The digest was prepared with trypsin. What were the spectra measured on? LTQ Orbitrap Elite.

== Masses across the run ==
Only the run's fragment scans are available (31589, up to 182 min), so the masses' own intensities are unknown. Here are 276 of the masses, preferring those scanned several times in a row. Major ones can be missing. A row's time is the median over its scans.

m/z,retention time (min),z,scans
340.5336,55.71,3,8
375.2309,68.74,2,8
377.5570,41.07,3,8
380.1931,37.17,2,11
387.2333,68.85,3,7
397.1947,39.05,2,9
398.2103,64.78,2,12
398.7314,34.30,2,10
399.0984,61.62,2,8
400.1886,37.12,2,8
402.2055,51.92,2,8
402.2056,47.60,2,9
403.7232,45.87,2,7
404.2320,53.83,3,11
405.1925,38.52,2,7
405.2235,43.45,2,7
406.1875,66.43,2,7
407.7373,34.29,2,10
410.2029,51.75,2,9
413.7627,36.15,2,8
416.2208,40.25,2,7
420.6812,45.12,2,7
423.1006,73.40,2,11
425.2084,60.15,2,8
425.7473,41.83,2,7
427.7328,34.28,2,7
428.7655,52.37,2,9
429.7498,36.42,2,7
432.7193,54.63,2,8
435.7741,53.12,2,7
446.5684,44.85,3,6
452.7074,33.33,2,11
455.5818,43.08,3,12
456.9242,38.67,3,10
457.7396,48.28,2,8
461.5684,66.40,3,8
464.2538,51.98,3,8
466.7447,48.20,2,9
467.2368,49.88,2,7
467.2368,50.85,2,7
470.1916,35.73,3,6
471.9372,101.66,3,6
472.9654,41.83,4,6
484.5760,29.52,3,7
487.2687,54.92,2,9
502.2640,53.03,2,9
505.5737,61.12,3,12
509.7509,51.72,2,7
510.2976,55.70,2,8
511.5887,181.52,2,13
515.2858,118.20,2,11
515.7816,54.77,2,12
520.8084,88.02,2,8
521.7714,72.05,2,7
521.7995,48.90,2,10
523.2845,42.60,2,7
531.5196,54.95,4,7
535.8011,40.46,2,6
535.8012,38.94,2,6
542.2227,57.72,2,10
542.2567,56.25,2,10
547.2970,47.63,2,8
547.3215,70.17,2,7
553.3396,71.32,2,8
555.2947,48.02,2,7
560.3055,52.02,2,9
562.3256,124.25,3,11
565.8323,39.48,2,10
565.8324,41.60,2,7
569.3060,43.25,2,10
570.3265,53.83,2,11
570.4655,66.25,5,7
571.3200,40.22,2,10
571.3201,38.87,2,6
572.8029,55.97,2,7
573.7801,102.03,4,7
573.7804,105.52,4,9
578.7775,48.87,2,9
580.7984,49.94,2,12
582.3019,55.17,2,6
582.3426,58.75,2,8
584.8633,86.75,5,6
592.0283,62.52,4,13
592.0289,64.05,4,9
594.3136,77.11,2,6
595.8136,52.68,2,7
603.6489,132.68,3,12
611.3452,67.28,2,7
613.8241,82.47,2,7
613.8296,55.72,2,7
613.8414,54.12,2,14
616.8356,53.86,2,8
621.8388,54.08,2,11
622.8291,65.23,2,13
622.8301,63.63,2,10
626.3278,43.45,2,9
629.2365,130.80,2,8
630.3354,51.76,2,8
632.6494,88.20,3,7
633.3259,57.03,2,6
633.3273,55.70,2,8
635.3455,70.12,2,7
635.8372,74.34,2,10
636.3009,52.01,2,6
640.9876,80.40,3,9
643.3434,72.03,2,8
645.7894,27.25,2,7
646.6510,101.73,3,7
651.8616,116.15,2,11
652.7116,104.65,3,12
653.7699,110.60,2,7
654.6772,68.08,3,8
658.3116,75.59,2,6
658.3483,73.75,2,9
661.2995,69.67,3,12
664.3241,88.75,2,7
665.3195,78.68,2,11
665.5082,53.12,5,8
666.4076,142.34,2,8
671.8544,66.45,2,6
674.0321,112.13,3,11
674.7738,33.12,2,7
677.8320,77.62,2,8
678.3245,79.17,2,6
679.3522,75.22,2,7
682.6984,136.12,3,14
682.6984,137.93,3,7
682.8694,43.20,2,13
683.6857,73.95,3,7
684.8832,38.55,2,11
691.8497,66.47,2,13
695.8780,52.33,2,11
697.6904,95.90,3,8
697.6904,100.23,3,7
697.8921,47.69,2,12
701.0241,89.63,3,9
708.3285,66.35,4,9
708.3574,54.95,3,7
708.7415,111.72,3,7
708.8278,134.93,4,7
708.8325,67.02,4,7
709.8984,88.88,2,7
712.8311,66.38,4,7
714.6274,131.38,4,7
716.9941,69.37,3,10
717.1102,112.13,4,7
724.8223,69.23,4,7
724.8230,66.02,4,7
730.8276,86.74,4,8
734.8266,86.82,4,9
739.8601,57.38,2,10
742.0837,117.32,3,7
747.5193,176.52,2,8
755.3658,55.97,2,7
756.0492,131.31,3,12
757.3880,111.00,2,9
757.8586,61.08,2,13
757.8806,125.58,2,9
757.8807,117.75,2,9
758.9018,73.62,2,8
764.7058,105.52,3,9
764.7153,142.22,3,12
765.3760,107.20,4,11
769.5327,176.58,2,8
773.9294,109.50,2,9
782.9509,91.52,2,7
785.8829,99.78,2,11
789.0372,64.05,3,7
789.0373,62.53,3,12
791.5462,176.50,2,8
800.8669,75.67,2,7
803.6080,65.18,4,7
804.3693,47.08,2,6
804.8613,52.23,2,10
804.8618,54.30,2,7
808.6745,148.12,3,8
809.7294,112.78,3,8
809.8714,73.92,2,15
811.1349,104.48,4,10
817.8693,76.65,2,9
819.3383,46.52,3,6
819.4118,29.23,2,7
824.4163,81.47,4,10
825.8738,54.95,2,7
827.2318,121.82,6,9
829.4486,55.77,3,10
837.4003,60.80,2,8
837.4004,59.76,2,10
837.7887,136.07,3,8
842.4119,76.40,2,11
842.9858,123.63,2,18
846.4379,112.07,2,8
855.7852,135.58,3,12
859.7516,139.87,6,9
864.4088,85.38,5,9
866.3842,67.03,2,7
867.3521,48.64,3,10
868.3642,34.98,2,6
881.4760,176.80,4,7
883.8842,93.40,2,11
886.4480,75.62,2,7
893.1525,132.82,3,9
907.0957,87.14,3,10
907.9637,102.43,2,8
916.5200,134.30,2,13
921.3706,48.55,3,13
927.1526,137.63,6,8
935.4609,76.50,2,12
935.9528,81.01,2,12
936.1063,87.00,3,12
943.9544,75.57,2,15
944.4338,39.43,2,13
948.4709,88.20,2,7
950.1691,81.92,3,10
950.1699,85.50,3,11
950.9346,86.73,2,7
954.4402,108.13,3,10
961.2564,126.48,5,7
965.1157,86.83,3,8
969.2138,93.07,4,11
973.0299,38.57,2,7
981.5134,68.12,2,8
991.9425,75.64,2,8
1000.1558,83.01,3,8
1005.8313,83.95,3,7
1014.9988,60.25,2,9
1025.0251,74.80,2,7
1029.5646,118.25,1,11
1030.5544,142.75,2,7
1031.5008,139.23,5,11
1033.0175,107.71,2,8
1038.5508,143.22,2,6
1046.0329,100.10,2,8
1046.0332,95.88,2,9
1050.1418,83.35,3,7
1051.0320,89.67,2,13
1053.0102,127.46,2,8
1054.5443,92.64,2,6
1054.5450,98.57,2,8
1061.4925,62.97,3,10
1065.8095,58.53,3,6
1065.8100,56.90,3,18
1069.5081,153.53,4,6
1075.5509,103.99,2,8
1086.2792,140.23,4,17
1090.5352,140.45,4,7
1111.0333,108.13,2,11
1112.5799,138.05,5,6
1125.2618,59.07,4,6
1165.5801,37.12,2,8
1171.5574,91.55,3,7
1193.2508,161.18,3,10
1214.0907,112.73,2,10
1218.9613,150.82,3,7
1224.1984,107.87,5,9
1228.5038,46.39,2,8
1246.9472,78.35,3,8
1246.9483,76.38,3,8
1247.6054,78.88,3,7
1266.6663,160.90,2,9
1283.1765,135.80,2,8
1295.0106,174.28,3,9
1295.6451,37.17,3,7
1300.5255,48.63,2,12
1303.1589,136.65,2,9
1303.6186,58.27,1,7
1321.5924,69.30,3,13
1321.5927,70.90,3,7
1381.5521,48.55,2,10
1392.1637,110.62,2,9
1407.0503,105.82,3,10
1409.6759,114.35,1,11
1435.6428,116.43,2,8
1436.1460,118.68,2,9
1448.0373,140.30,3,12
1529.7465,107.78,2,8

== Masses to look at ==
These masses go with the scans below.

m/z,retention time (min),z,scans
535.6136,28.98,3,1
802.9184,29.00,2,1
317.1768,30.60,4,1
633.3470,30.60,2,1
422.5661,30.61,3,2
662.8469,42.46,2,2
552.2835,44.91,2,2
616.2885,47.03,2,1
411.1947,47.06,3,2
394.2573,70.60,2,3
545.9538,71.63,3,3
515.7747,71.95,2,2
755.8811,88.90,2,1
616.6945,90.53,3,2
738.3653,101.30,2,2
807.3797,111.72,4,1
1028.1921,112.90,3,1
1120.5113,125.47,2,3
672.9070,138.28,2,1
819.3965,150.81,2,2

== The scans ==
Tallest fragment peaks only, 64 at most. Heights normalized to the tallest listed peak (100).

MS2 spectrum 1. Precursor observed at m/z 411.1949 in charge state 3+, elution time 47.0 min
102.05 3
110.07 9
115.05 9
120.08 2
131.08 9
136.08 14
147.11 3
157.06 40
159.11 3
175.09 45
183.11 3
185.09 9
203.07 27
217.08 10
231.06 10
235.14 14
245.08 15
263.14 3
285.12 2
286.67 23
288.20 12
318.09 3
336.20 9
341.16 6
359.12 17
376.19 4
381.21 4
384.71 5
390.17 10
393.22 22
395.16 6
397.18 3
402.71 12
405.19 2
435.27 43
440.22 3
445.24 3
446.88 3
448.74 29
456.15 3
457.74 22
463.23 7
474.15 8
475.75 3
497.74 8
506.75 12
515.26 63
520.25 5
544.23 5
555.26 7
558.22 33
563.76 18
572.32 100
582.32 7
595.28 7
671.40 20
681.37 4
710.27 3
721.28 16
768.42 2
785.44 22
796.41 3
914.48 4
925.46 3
Labelled peaks:
| m/z | ion |
|---|---|
| 102.05 | imm(E) |
| 110.07 | imm(H) |
| 120.08 | imm(F) |
| 203.07 | b2 |
| 217.08 | internal DE-CO |
| 245.08 | internal DE |
| 286.67 | y4^2 |
| 288.20 | y2 |
| 318.09 | b3 |
| 336.20 | y5^2 |
| 359.12 | internal DEN |
| 384.71 | y6-NH3^2 |
| 393.22 | y6^2 |
| 405.19 | precursor-H2O^3 |
| 435.27 | y3 |
| 448.74 | y7-H2O^2 |
| 457.74 | y7^2 |
| 474.15 | internal DDEN |
| 506.75 | y8-NH3^2 |
| 515.26 | y8^2 |
| 563.76 | y9-H2O^2 |
| 671.40 | y5 |
| 768.42 | y6-NH3 |
| 785.44 | y6 |
| 914.48 | y7 |
Leading candidate: SDDENVHFVR[+14.0157] [0.85]

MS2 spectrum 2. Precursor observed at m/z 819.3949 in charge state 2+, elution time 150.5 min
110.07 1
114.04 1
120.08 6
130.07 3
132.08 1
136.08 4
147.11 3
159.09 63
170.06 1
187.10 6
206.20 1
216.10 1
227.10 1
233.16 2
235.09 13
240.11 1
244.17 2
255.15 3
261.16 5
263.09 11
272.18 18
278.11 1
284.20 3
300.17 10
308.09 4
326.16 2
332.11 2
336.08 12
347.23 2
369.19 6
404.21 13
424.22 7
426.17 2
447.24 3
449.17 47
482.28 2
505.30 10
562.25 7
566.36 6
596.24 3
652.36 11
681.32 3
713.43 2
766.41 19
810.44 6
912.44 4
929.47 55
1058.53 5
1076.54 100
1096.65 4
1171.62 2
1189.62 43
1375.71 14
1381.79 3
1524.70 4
Labelled peaks:
| m/z | ion |
|---|---|
| 120.08 | imm(F) |
| 136.08 | imm(Y) |
| 147.11 | y1 |
| 159.09 | imm(W) |
| 233.16 | internal LF-CO |
| 235.09 | a2 |
| 261.16 | internal LF |
| 263.09 | b2 |
| 272.18 | internal WL-CO |
| 278.11 | internal YN |
| 300.17 | internal WL |
| 308.09 | internal C[+45.9877]W-CO |
| 336.08 | internal C[+45.9877]W |
| 347.23 | y3 |
| 447.24 | internal WLF |
| 449.17 | b3 |
| 505.30 | y5 |
| 562.25 | b4 |
| 596.24 | internal C[+45.9877]WLF |
| 652.36 | y6 |
| 766.41 | y7 |
| 912.44 | y8-NH3 |
| 929.47 | y8 |
| 1058.53 | y9-H2O |
| 1076.54 | y9 |
| 1171.62 | y10-H2O |
| 1189.62 | y10 |
| 1375.71 | y11 |
| 1524.70 | y12 |
Leading candidate: LC[+45.9877]WLFYNFTGSIK [0.99]

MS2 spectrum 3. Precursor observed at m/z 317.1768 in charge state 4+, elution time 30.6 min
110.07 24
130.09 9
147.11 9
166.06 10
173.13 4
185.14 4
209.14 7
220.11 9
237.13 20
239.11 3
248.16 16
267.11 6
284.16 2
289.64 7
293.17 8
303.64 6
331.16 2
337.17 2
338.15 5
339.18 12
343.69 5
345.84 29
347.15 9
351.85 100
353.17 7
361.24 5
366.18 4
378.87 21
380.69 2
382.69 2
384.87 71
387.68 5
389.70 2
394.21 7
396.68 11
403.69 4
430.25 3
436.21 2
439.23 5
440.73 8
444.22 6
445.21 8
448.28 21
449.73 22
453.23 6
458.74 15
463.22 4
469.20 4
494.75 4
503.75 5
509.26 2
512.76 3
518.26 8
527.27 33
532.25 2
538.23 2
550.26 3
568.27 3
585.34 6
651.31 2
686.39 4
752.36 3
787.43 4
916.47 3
Labelled peaks:
| m/z | ion |
|---|---|
| 110.07 | imm(H) |
| 130.09 | y1-NH3 |
| 147.11 | y1 |
| 209.14 | internal VH-CO |
| 237.13 | internal VH |
| 239.11 | internal TH |
| 248.16 | y2 |
| 267.11 | internal HE |
| 284.16 | y5-H2O^2 |
| 293.17 | y5^2 |
| 343.69 | y6^2 |
| 351.85 | y9^3 |
| 361.24 | y3 |
| 366.18 | internal VHE |
| 384.87 | y10^3 |
| 439.23 | internal THSL |
| 444.22 | b8-H2O^2 |
| 448.28 | y4 |
| 449.73 | y8-H2O^2 |
| 453.23 | b8^2 |
| 458.74 | y8^2 |
| 469.20 | internal HETT |
| 518.26 | y9-H2O^2 |
| 527.27 | y9^2 |
| 585.34 | y5 |
| 686.39 | y6 |
| 787.43 | y7 |
| 916.47 | y8 |
Leading candidate: IVHETTHSLTK [0.99]

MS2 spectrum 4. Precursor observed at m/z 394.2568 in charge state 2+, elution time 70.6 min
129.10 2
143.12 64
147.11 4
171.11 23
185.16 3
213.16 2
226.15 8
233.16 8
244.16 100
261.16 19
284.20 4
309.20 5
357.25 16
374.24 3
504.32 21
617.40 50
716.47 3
Labelled peaks:
| m/z | ion |
|---|---|
| 129.10 | y1-H2O |
| 143.12 | a2 |
| 147.11 | y1 |
| 171.11 | b2 |
| 185.16 | internal VL-CO |
| 213.16 | internal VL |
| 226.15 | y2-H2O |
| 233.16 | internal LF-CO |
| 244.16 | y2 |
| 261.16 | internal LF |
| 284.20 | b3 |
| 309.20 | y5^2 |
| 357.25 | y3 |
| 374.24 | internal LFI |
| 504.32 | y4 |
| 617.40 | y5 |
| 716.47 | y6 |
Leading candidate: AVLFIPK [0.99]

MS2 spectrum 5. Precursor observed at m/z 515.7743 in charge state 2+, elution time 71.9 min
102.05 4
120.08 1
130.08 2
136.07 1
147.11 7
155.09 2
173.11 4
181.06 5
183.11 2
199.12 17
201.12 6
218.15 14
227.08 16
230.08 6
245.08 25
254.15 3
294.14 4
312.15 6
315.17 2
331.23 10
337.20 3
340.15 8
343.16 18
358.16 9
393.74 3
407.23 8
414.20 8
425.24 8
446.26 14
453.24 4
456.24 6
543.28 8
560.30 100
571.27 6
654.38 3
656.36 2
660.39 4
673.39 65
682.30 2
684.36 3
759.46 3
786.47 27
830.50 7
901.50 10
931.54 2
Labelled peaks:
| m/z | ion |
|---|---|
| 102.05 | a1 |
| 147.11 | y1 |
| 201.12 | y2-NH3 |
| 218.15 | y2 |
| 245.08 | b2 |
| 331.23 | y3 |
| 337.20 | y6^2 |
| 340.15 | b3-H2O |
| 343.16 | internal IND |
| 358.16 | b3 |
| 393.74 | y7^2 |
| 414.20 | internal NDLA |
| 446.26 | y4 |
| 453.24 | b4-H2O |
| 456.24 | internal DLIN |
| 543.28 | y5-NH3 |
| 560.30 | y5 |
| 656.36 | y6-NH3 |
| 673.39 | y6 |
| 682.30 | b6-H2O |
| 786.47 | y7 |
| 901.50 | y8 |
Leading candidate: EDLINDLAK [0.99]

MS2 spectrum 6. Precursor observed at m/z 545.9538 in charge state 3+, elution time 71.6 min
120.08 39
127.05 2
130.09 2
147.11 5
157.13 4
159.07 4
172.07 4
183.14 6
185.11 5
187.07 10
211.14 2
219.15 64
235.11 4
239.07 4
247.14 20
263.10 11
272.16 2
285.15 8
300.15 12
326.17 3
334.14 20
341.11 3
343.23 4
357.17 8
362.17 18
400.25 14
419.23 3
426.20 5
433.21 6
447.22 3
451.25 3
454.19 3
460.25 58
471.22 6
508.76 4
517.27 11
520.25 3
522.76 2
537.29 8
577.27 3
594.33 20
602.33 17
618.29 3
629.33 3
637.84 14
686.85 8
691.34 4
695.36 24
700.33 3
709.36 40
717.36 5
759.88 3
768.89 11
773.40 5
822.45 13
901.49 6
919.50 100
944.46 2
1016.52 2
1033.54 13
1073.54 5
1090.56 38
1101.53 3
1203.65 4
Labelled peaks:
| m/z | ion |
|---|---|
| 120.08 | imm(F) |
| 130.09 | y1-NH3 |
| 147.11 | y1 |
| 172.07 | internal GN |
| 187.07 | internal DA |
| 211.14 | internal PI |
| 219.15 | a2 |
| 235.11 | internal FD-CO |
| 247.14 | b2 |
| 263.10 | internal FD |
| 285.15 | internal LGN |
| 300.15 | internal DAL |
| 326.17 | internal PID |
| 334.14 | internal FDA |
| 343.23 | y3 |
| 357.17 | internal DALG |
| 362.17 | b3 |
| 400.25 | y4 |
| 433.21 | b4 |
| 447.22 | internal FDAL |
| 451.25 | y9-H2O^2 |
| 460.25 | y9^2 |
| 508.76 | y10-NH3^2 |
| 517.27 | y10^2 |
| 520.25 | internal PIDGH |
| 577.27 | internal PIDGHG |
| 594.33 | y6 |
| 602.33 | y12^2 |
| 629.33 | y13-NH3^2 |
| 637.84 | y13^2 |
| 695.36 | y14^2 |
| 700.33 | b7-NH3 |
| 709.36 | y7 |
| 717.36 | b7 |
| 759.88 | y15-H2O^2 |
| 768.89 | y15^2 |
| 822.45 | y8 |
| 901.49 | y9-H2O |
| 919.50 | y9 |
| 1016.52 | y10-NH3 |
| 1033.54 | y10 |
| 1073.54 | y11-NH3 |
| 1090.56 | y11 |
| 1203.65 | y12 |
Leading candidate: VFDALGNPIDGHGPVK [0.99]

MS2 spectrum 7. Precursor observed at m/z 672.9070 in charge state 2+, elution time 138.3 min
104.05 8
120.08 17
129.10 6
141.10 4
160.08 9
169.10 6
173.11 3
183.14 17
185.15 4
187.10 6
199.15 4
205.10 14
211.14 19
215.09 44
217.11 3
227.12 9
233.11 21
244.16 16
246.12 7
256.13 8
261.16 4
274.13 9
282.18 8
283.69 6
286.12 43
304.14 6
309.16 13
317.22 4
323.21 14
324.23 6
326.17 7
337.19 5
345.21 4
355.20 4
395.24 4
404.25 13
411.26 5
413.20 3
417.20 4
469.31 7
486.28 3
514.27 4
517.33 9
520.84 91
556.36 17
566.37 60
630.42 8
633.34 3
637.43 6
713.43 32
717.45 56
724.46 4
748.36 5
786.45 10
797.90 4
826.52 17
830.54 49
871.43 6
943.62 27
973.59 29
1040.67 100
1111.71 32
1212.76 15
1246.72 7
Labelled peaks:
| m/z | ion |
|---|---|
| 104.05 | imm(M) |
| 129.10 | y1-H2O |
| 141.10 | internal AP-CO |
| 169.10 | internal AP |
| 205.10 | a2 |
| 211.14 | internal PL |
| 215.09 | b2-H2O |
| 282.18 | internal APL |
| 286.12 | b3-H2O |
| 304.14 | b3 |
| 317.22 | y3 |
| 324.23 | internal PLI |
| 404.25 | y4 |
| 411.26 | internal PLIS |
| 486.28 | a5 |
| 514.27 | b5 |
| 517.33 | y5 |
| 520.84 | y10^2 |
| 556.36 | y11^2 |
| 630.42 | y6 |
| 637.43 | internal PLISLL |
| 717.45 | y7 |
| 830.54 | y8 |
| 943.62 | y9 |
| 1040.67 | y10 |
| 1111.71 | y11 |
| 1212.76 | y12 |
Leading candidate: MTAPLISLLSLGK with an M+1 precursor [0.99]

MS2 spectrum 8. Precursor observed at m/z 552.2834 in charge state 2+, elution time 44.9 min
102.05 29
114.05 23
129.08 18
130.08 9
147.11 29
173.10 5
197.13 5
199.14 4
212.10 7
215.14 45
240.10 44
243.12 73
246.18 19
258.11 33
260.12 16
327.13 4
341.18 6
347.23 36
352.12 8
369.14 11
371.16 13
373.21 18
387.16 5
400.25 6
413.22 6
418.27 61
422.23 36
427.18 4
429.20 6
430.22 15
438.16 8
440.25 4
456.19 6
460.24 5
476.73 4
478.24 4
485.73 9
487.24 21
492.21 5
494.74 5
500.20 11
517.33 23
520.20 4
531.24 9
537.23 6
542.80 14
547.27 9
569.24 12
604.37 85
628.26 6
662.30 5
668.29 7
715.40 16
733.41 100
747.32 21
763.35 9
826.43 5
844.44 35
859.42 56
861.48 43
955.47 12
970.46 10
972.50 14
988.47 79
Labelled peaks:
| m/z | ion |
|---|---|
| 102.05 | imm(E) |
| 114.05 | b1 |
| 240.10 | internal EQ-H2O |
| 246.18 | y2 |
| 258.11 | internal EQ |
| 347.23 | y3 |
| 371.16 | b3 |
| 400.25 | y4-H2O |
| 418.27 | y4 |
| 422.23 | y8-H2O^2 |
| 487.24 | y9-NH3^2 |
| 500.20 | b4 |
| 517.33 | y5 |
| 604.37 | y6 |
| 668.29 | b6-H2O |
| 715.40 | y7-H2O |
| 733.41 | y7 |
| 844.44 | y8-NH3 |
| 972.50 | y9-H2O |
Leading candidate: [+42.0106]-AEQESVATVK [0.99]

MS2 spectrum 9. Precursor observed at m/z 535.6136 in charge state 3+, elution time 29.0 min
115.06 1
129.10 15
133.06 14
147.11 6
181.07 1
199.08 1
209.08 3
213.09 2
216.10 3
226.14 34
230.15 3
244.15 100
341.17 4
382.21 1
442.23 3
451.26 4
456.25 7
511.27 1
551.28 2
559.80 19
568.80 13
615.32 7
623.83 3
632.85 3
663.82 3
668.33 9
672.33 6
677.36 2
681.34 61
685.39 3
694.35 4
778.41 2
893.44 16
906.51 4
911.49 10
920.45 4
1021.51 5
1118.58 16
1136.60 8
Labelled peaks:
| m/z | ion |
|---|---|
| 147.11 | y1 |
| 213.09 | internal PD |
| 216.10 | a2 |
| 230.15 | internal TK |
| 442.23 | internal TKPD |
| 456.25 | y4 |
| 511.27 | y9-H2O^2 |
| 559.80 | y10-H2O^2 |
| 568.80 | y10^2 |
| 615.32 | b11-NH3^2 |
| 623.83 | b11^2 |
| 632.85 | y11^2 |
| 668.33 | internal PETKPD |
| 677.36 | internal PKPQPE |
| 681.34 | b12^2 |
| 685.39 | y6 |
| 694.35 | b6 |
| 911.49 | y8 |
| 920.45 | b8 |
| 1118.58 | y10-H2O |
| 1136.60 | y10 |
Leading candidate: DQPKPQPETKPDPK [0.98]

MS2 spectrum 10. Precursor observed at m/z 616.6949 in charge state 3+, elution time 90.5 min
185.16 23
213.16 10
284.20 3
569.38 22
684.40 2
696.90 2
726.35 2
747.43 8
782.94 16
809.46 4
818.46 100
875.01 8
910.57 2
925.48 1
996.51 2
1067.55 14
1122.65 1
Labelled peaks:
| m/z | ion |
|---|---|
| 185.16 | a2 |
| 213.16 | b2 |
| 284.20 | b3 |
| 569.38 | y5 |
| 684.40 | y6 |
| 696.90 | y12^2 |
| 747.43 | y13^2 |
| 782.94 | y14^2 |
| 809.46 | y15-H2O^2 |
| 818.46 | y15^2 |
| 875.01 | y16^2 |
| 910.57 | y8 |
| 1122.65 | y10 |
Leading candidate: VIAATNRPDILDPALLR [0.99]

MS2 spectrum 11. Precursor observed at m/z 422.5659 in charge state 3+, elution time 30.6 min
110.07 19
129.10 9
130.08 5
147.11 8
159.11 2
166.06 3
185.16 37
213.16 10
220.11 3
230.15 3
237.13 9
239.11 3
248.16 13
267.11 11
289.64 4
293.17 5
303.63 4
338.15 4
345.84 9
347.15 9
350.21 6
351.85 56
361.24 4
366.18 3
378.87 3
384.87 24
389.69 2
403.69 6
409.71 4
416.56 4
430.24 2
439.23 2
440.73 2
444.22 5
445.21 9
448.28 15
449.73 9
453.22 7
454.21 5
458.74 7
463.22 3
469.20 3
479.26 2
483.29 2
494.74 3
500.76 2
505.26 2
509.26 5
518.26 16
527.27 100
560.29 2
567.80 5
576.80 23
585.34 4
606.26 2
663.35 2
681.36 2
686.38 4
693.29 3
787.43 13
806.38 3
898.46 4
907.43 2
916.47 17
The same neutral mass as scan 3, in a different charge state and at about the same time. The peaks in common include that scan's y5^2, y6, y7, y8, y8^2, y9^2, y9^3 and y10^3.
Labelled peaks:
| m/z | ion |
|---|---|
| 110.07 | imm(H) |
| 129.10 | y1-H2O |
| 130.08 | y1-NH3 |
| 147.11 | y1 |
| 185.16 | a2 |
| 230.15 | y2-H2O |
| 237.13 | internal VH |
| 239.11 | internal TH |
| 248.16 | y2 |
| 267.11 | internal HE |
| 293.17 | y5^2 |
| 351.85 | y9^3 |
| 361.24 | y3 |
| 366.18 | internal VHE |
| 384.87 | y10^3 |
| 409.71 | b7^2 |
| 416.56 | precursor-H2O^3 |
| 439.23 | internal THSL |
| 444.22 | b8-H2O^2 |
| 448.28 | y4 |
| 449.73 | y8-H2O^2 |
| 453.22 | b8^2 |
| 458.74 | y8^2 |
| 469.20 | internal HETT |
| 479.26 | b4 |
| 500.76 | b9-H2O^2 |
| 518.26 | y9-H2O^2 |
| 527.27 | y9^2 |
| 560.29 | b10^2 |
| 567.80 | y10-H2O^2 |
| 576.80 | y10^2 |
| 585.34 | y5 |
| 663.35 | b6-H2O |
| 681.36 | b6 |
| 686.38 | y6 |
| 787.43 | y7 |
| 898.46 | y8-H2O |
| 916.47 | y8 |
Leading candidate: IVHETTHSLTK [0.99]

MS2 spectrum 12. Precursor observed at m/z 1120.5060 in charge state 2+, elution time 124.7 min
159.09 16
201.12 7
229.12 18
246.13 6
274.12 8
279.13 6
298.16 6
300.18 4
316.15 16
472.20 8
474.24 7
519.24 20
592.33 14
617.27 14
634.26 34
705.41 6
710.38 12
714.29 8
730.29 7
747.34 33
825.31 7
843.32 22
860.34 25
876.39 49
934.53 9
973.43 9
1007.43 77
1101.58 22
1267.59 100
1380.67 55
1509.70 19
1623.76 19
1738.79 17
Labelled peaks:
| m/z | ion |
|---|---|
| 159.09 | imm(W) |
| 201.12 | a2 |
| 229.12 | b2 |
| 274.12 | internal SW |
| 316.15 | b3 |
| 472.20 | internal DNEL |
| 519.24 | y4 |
| 617.27 | b5 |
| 634.26 | y5 |
| 747.34 | y6 |
| 843.32 | b7-NH3 |
| 860.34 | b7 |
| 876.39 | y7 |
| 973.43 | b8 |
| 1007.43 | y8 |
| 1267.59 | y10 |
| 1380.67 | y11 |
| 1509.70 | y12 |
| 1623.76 | y13 |
| 1738.79 | y14 |
Leading candidate: IDSWDNELFLMEIDDQEK [0.99]

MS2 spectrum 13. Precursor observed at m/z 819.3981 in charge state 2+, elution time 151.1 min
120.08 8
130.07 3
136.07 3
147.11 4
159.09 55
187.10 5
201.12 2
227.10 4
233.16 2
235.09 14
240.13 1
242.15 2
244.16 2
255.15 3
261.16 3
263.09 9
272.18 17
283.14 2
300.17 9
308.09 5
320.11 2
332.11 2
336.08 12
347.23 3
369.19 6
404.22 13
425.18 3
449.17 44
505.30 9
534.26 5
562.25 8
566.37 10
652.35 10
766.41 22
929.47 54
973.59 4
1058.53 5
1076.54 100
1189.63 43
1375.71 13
Same precursor as scan 2. Shared peaks include scan 2's y1, y3, y5, y7, y8, y9, y10 and y11.
Labelled peaks:
| m/z | ion |
|---|---|
| 120.08 | imm(F) |
| 136.07 | imm(Y) |
| 147.11 | y1 |
| 159.09 | imm(W) |
| 201.12 | internal SI |
| 233.16 | internal LF-CO |
| 235.09 | a2 |
| 261.16 | internal LF |
| 263.09 | b2 |
| 272.18 | internal WL-CO |
| 300.17 | internal WL |
| 308.09 | internal C[+45.9877]W-CO |
| 336.08 | internal C[+45.9877]W |
| 347.23 | y3 |
| 425.18 | internal FYN |
| 449.17 | b3 |
| 505.30 | y5 |
| 534.26 | a4 |
| 562.25 | b4 |
| 766.41 | y7 |
| 929.47 | y8 |
| 1058.53 | y9-H2O |
| 1076.54 | y9 |
| 1189.63 | y10 |
| 1375.71 | y11 |
Leading candidate: LC[+45.9877]WLFYNFTGSIK [0.99]

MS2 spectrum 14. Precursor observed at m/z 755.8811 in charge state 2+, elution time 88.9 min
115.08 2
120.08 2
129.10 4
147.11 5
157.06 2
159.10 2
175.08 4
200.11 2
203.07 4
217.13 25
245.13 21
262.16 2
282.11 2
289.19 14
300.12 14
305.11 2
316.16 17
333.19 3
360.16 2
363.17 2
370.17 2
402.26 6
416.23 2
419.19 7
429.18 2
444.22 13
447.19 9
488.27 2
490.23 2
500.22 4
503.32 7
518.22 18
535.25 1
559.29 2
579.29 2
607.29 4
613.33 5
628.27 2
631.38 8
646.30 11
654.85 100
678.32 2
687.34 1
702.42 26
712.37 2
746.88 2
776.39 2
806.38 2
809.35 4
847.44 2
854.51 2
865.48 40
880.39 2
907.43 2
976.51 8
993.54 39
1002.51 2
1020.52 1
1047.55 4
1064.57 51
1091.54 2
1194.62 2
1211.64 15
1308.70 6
Labelled peaks:
| m/z | ion |
|---|---|
| 120.08 | imm(F) |
| 203.07 | b2 |
| 217.13 | internal PF-CO |
| 245.13 | internal PF |
| 282.11 | b3-H2O |
| 289.19 | y3 |
| 300.12 | b3 |
| 316.16 | internal PFA |
| 360.16 | internal DPF |
| 363.17 | internal AQY |
| 419.19 | a4 |
| 429.18 | b4-H2O |
| 444.22 | internal PFAQ |
| 447.19 | b4 |
| 488.27 | y9-H2O^2 |
| 490.23 | a5 |
| 500.22 | b5-H2O |
| 503.32 | y5 |
| 518.22 | b5 |
| 607.29 | internal PFAQY |
| 628.27 | b6-H2O |
| 631.38 | y6 |
| 654.85 | y12^2 |
| 678.32 | internal PFAQYA |
| 702.42 | y7 |
| 712.37 | y13^2 |
| 746.88 | precursor-H2O^2 |
| 809.35 | b7 |
| 865.48 | y8 |
| 880.39 | b8 |
| 976.51 | y9-NH3 |
| 993.54 | y9 |
| 1047.55 | y10-NH3 |
| 1064.57 | y10 |
| 1194.62 | y11-NH3 |
| 1211.64 | y11 |
| 1308.70 | y12 |
Leading candidate: SDPFAQYAQTLAAK [0.99]

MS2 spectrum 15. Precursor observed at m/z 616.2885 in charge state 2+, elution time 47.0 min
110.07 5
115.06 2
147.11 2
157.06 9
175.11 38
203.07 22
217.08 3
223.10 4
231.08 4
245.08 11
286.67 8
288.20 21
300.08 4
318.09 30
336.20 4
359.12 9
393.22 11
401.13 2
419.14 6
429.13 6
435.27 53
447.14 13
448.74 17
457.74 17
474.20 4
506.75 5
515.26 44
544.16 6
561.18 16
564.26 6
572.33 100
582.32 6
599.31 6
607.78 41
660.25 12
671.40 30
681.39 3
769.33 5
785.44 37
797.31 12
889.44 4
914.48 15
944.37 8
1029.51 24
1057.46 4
Same neutral mass as scan 1, at another charge and at about the same time. The peaks in common include scan 1's y3, y5, y5^2, y6, y6^2, y7, y7^2 and y8^2.
Labelled peaks:
| m/z | ion |
|---|---|
| 110.07 | imm(H) |
| 203.07 | b2 |
| 217.08 | internal DE-CO |
| 245.08 | internal DE |
| 288.20 | y2 |
| 300.08 | b3-H2O |
| 318.09 | b3 |
| 336.20 | y5^2 |
| 359.12 | internal DEN |
| 393.22 | y6^2 |
| 419.14 | a4 |
| 429.13 | b4-H2O |
| 435.27 | y3 |
| 447.14 | b4 |
| 448.74 | y7-H2O^2 |
| 457.74 | y7^2 |
| 506.75 | y8-NH3^2 |
| 515.26 | y8^2 |
| 544.16 | b5-NH3 |
| 561.18 | b5 |
| 564.26 | y9-NH3^2 |
| 572.33 | y4 |
| 607.78 | precursor-NH3^2 |
| 660.25 | b6 |
| 671.40 | y5 |
| 785.44 | y6 |
| 797.31 | b7 |
| 914.48 | y7 |
| 944.37 | b8 |
| 1029.51 | y8 |
Leading candidate: SDDENVHFVR[+14.0157] [0.70]

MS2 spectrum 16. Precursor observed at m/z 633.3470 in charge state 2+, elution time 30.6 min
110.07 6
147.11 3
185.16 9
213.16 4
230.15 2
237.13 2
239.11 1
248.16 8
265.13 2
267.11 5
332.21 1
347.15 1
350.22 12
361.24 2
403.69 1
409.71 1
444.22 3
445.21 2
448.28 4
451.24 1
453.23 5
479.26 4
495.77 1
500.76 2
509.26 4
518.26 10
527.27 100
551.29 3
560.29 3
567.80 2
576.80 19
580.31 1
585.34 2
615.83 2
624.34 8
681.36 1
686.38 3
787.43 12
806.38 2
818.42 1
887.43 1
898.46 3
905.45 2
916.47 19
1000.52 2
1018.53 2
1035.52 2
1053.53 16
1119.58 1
Same neutral mass as scan 3, at another charge and at about the same time. Recurring here: scan 3's y2, y3, y4, y5, y6, y7, y8 and y9^2.
Labelled peaks:
| m/z | ion |
|---|---|
| 110.07 | imm(H) |
| 147.11 | y1 |
| 185.16 | a2 |
| 213.16 | b2 |
| 230.15 | y2-H2O |
| 237.13 | internal VH |
| 239.11 | internal TH |
| 248.16 | y2 |
| 267.11 | internal HE |
| 332.21 | b3-H2O |
| 350.22 | b3 |
| 361.24 | y3 |
| 409.71 | b7^2 |
| 444.22 | b8-H2O^2 |
| 448.28 | y4 |
| 453.23 | b8^2 |
| 479.26 | b4 |
| 500.76 | b9-H2O^2 |
| 518.26 | y9-H2O^2 |
| 527.27 | y9^2 |
| 551.29 | b10-H2O^2 |
| 560.29 | b10^2 |
| 567.80 | y10-H2O^2 |
| 576.80 | y10^2 |
| 580.31 | b5 |
| 585.34 | y5 |
| 624.34 | precursor-H2O^2 |
| 681.36 | b6 |
| 686.38 | y6 |
| 787.43 | y7 |
| 818.42 | b7 |
| 887.43 | b8-H2O |
| 898.46 | y8-H2O |
| 905.45 | b8 |
| 916.47 | y8 |
| 1000.52 | b9-H2O |
| 1018.53 | b9 |
| 1035.52 | y9-H2O |
| 1053.53 | y9 |
| 1119.58 | b10 |
Leading candidate: IVHETTHSLTK [0.99]

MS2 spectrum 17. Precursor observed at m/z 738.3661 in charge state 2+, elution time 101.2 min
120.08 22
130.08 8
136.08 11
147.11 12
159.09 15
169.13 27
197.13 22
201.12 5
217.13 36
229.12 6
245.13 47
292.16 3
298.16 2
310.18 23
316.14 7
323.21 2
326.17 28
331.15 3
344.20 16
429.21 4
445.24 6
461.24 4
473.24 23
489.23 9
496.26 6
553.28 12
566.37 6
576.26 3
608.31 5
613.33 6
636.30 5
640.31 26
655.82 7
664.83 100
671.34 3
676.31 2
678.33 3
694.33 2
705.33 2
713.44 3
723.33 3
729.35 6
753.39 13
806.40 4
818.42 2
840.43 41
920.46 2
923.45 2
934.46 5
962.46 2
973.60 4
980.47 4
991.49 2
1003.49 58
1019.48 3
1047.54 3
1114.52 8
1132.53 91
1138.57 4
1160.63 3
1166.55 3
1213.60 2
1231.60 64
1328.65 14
Labelled peaks:
| m/z | ion |
|---|---|
| 120.08 | imm(F) |
| 136.08 | imm(Y) |
| 147.11 | y1 |
| 159.09 | imm(W) |
| 169.13 | internal PV-CO |
| 197.13 | internal PV |
| 201.12 | internal SI |
| 217.13 | a2 |
| 229.12 | internal VE |
| 245.13 | b2 |
| 292.16 | y2-H2O |
| 310.18 | y2 |
| 326.17 | internal PVE |
| 344.20 | b3 |
| 445.24 | a4 |
| 473.24 | b4 |
| 489.23 | internal PVEY |
| 496.26 | y3 |
| 553.28 | y4 |
| 576.26 | internal PVEYS |
| 608.31 | a5 |
| 636.30 | b5 |
| 640.31 | y5 |
| 655.82 | y11-H2O^2 |
| 664.83 | y11^2 |
| 705.33 | b6-H2O |
| 723.33 | b6 |
| 729.35 | precursor-H2O^2 |
| 753.39 | y6 |
| 818.42 | b7-H2O |
| 840.43 | y7 |
| 923.45 | b8 |
| 962.46 | b9-H2O |
| 980.47 | b9 |
| 1003.49 | y8 |
| 1114.52 | y9-H2O |
| 1132.53 | y9 |
| 1166.55 | b10 |
| 1213.60 | y10-H2O |
| 1231.60 | y10 |
| 1328.65 | y11 |
Leading candidate: FPVEYSISGWYK [0.99]

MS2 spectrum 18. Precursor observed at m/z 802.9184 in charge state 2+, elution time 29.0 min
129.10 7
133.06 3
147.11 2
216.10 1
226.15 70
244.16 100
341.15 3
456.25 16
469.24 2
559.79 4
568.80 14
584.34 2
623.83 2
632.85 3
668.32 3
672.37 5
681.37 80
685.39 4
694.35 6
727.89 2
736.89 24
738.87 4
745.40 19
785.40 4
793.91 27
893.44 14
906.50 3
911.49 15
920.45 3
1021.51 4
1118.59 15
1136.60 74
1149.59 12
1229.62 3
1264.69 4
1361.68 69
Same neutral mass as scan 9, in a different charge state and at about the same time. The peaks in common include scan 9's b11^2, y1, y4, y6, y8, y10, y10^2 and y11^2.
Labelled peaks:
| m/z | ion |
|---|---|
| 147.11 | y1 |
| 216.10 | a2 |
| 226.15 | y2-H2O |
| 456.25 | y4 |
| 469.24 | b4 |
| 559.79 | y10-H2O^2 |
| 568.80 | y10^2 |
| 584.34 | y5 |
| 623.83 | b11^2 |
| 632.85 | y11^2 |
| 668.32 | internal PETKPD |
| 672.37 | y12-H2O^2 |
| 681.37 | y12^2 |
| 685.39 | y6 |
| 694.35 | b6 |
| 736.89 | y13-NH3^2 |
| 745.40 | y13^2 |
| 793.91 | precursor-H2O^2 |
| 911.49 | y8 |
| 920.45 | b8 |
| 1118.59 | y10-H2O |
| 1136.60 | y10 |
| 1149.59 | b10 |
| 1229.62 | b11-NH3 |
| 1264.69 | y11 |
| 1361.68 | b12 |
Leading candidate: DQPKPQPETKPDPK [0.99]

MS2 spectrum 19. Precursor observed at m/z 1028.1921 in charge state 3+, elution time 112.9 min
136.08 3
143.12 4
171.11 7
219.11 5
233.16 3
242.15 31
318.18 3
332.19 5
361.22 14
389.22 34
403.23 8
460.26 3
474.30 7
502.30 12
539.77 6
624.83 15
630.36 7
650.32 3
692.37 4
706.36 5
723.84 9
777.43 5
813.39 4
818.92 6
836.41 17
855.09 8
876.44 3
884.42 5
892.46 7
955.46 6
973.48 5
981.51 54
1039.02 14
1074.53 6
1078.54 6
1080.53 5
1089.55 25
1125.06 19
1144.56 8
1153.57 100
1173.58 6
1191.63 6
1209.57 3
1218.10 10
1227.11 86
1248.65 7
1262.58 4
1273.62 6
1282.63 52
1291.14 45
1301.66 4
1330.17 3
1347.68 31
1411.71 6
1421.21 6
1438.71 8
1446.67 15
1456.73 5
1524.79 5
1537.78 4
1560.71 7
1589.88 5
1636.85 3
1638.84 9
Labelled peaks:
| m/z | ion |
|---|---|
| 136.08 | imm(Y) |
| 143.12 | a2 |
| 171.11 | b2 |
| 219.11 | internal AF |
| 242.15 | b3 |
| 318.18 | internal VAF |
| 332.19 | internal AFI |
| 361.22 | a4 |
| 389.22 | b4 |
| 460.26 | internal AFIQ |
| 502.30 | b5 |
| 630.36 | b6 |
| 777.43 | b7 |
| 836.41 | y7 |
| 876.44 | y15^2 |
| 955.46 | y8-H2O |
| 973.48 | y8 |
| 981.51 | y17^2 |
| 1039.02 | y18^2 |
| 1074.53 | y9 |
| 1089.55 | y19^2 |
| 1125.06 | y20^2 |
| 1144.56 | y21-H2O^2 |
| 1153.57 | y21^2 |
| 1173.58 | y10 |
| 1218.10 | y22-H2O^2 |
| 1227.11 | y22^2 |
| 1282.63 | y23-NH3^2 |
| 1291.14 | y23^2 |
| 1301.66 | y11 |
| 1347.68 | y24^2 |
| 1421.21 | y25^2 |
| 1438.71 | y12 |
| 1456.73 | y26^2 |
| 1537.78 | y13 |
| 1636.85 | y14 |
Leading candidate: AVAFIQFGATDPIDVVHQVTHPDNTYVK [0.99]

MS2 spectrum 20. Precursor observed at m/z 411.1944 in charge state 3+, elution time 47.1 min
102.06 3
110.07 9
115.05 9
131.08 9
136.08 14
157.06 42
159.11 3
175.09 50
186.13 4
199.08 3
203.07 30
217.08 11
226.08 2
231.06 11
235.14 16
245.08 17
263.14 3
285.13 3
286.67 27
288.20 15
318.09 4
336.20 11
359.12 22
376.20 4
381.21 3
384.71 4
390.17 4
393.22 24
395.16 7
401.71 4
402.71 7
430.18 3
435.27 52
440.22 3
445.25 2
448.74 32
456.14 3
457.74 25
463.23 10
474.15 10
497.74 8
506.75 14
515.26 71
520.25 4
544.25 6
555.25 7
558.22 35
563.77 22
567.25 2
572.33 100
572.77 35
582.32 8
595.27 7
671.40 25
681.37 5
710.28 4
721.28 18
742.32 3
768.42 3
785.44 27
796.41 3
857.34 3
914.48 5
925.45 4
The same precursor as scan 1 and at about the same time. The peaks in common include that scan's y4^2, y5, y5^2, y6, y6^2, y7, y7^2 and y8^2.
Labelled peaks:
| m/z | ion |
|---|---|
| 110.07 | imm(H) |
| 203.07 | b2 |
| 217.08 | internal DE-CO |
| 245.08 | internal DE |
| 285.13 | internal HF |
| 286.67 | y4^2 |
| 288.20 | y2 |
| 318.09 | b3 |
| 336.20 | y5^2 |
| 359.12 | internal DEN |
| 384.71 | y6-NH3^2 |
| 393.22 | y6^2 |
| 435.27 | y3 |
| 448.74 | y7-H2O^2 |
| 457.74 | y7^2 |
| 506.75 | y8-NH3^2 |
| 515.26 | y8^2 |
| 563.77 | y9-H2O^2 |
| 572.33 | y4 |
| 572.77 | y9^2 |
| 671.40 | y5 |
| 768.42 | y6-NH3 |
| 785.44 | y6 |
| 914.48 | y7 |
Leading candidate: SDDENVHFVR[+14.0157] [0.85]

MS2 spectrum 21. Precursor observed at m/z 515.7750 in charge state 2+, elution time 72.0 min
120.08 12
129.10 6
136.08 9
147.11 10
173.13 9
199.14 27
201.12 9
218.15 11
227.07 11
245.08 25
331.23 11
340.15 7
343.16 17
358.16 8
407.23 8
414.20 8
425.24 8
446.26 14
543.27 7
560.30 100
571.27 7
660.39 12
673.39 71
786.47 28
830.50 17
Same precursor as scan 5 and at about the same time. Shared peaks include scan 5's b3, y1, y2, y3, y4, y5, y6 and y7.
Labelled peaks:
| m/z | ion |
|---|---|
| 129.10 | y1-H2O |
| 147.11 | y1 |
| 201.12 | y2-NH3 |
| 218.15 | y2 |
| 227.07 | b2-H2O |
| 245.08 | b2 |
| 331.23 | y3 |
| 340.15 | b3-H2O |
| 343.16 | internal IND |
| 358.16 | b3 |
| 414.20 | internal NDLA |
| 446.26 | y4 |
| 543.27 | y5-NH3 |
| 560.30 | y5 |
| 673.39 | y6 |
| 786.47 | y7 |
Leading candidate: EDLINDLAK [0.99]

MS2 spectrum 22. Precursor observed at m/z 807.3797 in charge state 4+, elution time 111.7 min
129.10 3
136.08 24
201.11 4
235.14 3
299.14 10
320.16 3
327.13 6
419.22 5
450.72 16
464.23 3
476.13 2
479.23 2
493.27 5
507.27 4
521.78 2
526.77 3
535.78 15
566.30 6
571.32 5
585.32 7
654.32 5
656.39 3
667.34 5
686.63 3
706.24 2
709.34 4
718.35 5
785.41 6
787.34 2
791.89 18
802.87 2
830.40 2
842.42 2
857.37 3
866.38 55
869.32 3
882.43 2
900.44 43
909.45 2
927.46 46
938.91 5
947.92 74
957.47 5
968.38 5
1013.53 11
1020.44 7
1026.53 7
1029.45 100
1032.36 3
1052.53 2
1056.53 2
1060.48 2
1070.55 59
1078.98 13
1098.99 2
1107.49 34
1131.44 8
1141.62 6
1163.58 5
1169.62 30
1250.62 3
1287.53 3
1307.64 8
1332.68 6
Labelled peaks:
| m/z | ion |
|---|---|
| 129.10 | y1-H2O |
| 136.08 | imm(Y) |
| 201.11 | y5-H2O^2 |
| 299.14 | internal YY-CO |
| 320.16 | internal GVY |
| 327.13 | internal YY |
| 419.22 | y5 |
| 450.72 | b8^2 |
| 464.23 | y9^2 |
| 476.13 | internal YYC[+45.9877] |
| 479.23 | y14^3 |
| 507.27 | b9^2 |
| 526.77 | b10-H2O^2 |
| 535.78 | b10^2 |
| 654.32 | y13^2 |
| 667.34 | y7 |
| 686.63 | y18^3 |
| 709.34 | y14-H2O^2 |
| 718.35 | y14^2 |
| 785.41 | b7 |
| 791.89 | y15^2 |
| 802.87 | precursor-H2O^4 |
| 830.40 | y8 |
| 857.37 | y16-H2O^2 |
| 866.38 | y16^2 |
| 882.43 | b8-H2O |
| 900.44 | b8 |
| 909.45 | y9-H2O |
| 927.46 | y9 |
| 938.91 | y17-H2O^2 |
| 947.92 | y17^2 |
| 1013.53 | b9 |
| 1020.44 | y18-H2O^2 |
| 1026.53 | y10 |
| 1029.45 | y18^2 |
| 1052.53 | b10-H2O |
| 1070.55 | b10 |
| 1078.98 | y19^2 |
| 1098.99 | y20-NH3^2 |
| 1107.49 | y20^2 |
| 1141.62 | a11 |
| 1163.58 | y11 |
| 1169.62 | b11 |
| 1250.62 | y12 |
| 1307.64 | y13 |
| 1332.68 | b12 |
Leading candidate: ISRVEAEDLGVYYC[+45.9877]FQGSHVPYTFGGGTK [0.99]

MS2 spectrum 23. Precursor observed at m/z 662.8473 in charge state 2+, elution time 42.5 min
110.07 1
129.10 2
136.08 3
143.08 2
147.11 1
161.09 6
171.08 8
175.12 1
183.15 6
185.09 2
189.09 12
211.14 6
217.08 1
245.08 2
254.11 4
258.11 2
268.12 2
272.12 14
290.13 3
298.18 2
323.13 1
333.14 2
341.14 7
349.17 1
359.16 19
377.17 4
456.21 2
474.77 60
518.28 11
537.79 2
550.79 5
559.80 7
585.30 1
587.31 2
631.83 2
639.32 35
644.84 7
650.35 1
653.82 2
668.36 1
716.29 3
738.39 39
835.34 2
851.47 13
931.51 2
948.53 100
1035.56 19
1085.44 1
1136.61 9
Labelled peaks:
| m/z | ion |
|---|---|
| 129.10 | y1-H2O |
| 147.11 | y1 |
| 161.09 | a2 |
| 171.08 | b2-H2O |
| 189.09 | b2 |
| 272.12 | b3-H2O |
| 290.13 | b3 |
| 349.17 | a4 |
| 359.16 | b4-H2O |
| 377.17 | b4 |
| 474.77 | y8^2 |
| 518.28 | y9^2 |
| 559.80 | y10-H2O^2 |
| 931.51 | y8-NH3 |
| 948.53 | y8 |
| 1035.56 | y9 |
| 1136.61 | y10 |
Leading candidate: TSTSMTATQRIK [0.75]

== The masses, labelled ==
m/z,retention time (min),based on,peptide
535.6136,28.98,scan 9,DQPKPQPETKPDPK
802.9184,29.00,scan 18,DQPKPQPETKPDPK
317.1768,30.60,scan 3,IVHETTHSLTK
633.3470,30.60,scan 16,IVHETTHSLTK
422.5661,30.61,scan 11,IVHETTHSLTK
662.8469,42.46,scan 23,TSTSMTATQRIK (uncertain)
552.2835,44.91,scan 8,[+42.0106]-AEQESVATVK
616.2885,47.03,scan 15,SDDENVHFVR[+14.0157] (uncertain)
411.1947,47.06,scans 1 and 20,SDDENVHFVR[+14.0157]
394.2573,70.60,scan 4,AVLFIPK
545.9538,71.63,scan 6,VFDALGNPIDGHGPVK
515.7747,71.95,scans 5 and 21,EDLINDLAK
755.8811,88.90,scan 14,SDPFAQYAQTLAAK
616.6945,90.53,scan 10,VIAATNRPDILDPALLR
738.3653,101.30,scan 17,FPVEYSISGWYK
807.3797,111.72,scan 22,ISRVEAEDLGVYYC[+45.9877]FQGSHVPYTFGGGTK
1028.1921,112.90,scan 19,AVAFIQFGATDPIDVVHQVTHPDNTYVK
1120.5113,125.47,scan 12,IDSWDNELFLMEIDDQEK
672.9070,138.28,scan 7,MTAPLISLLSLGK with an M+1 precursor
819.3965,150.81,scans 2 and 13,LC[+45.9877]WLFYNFTGSIK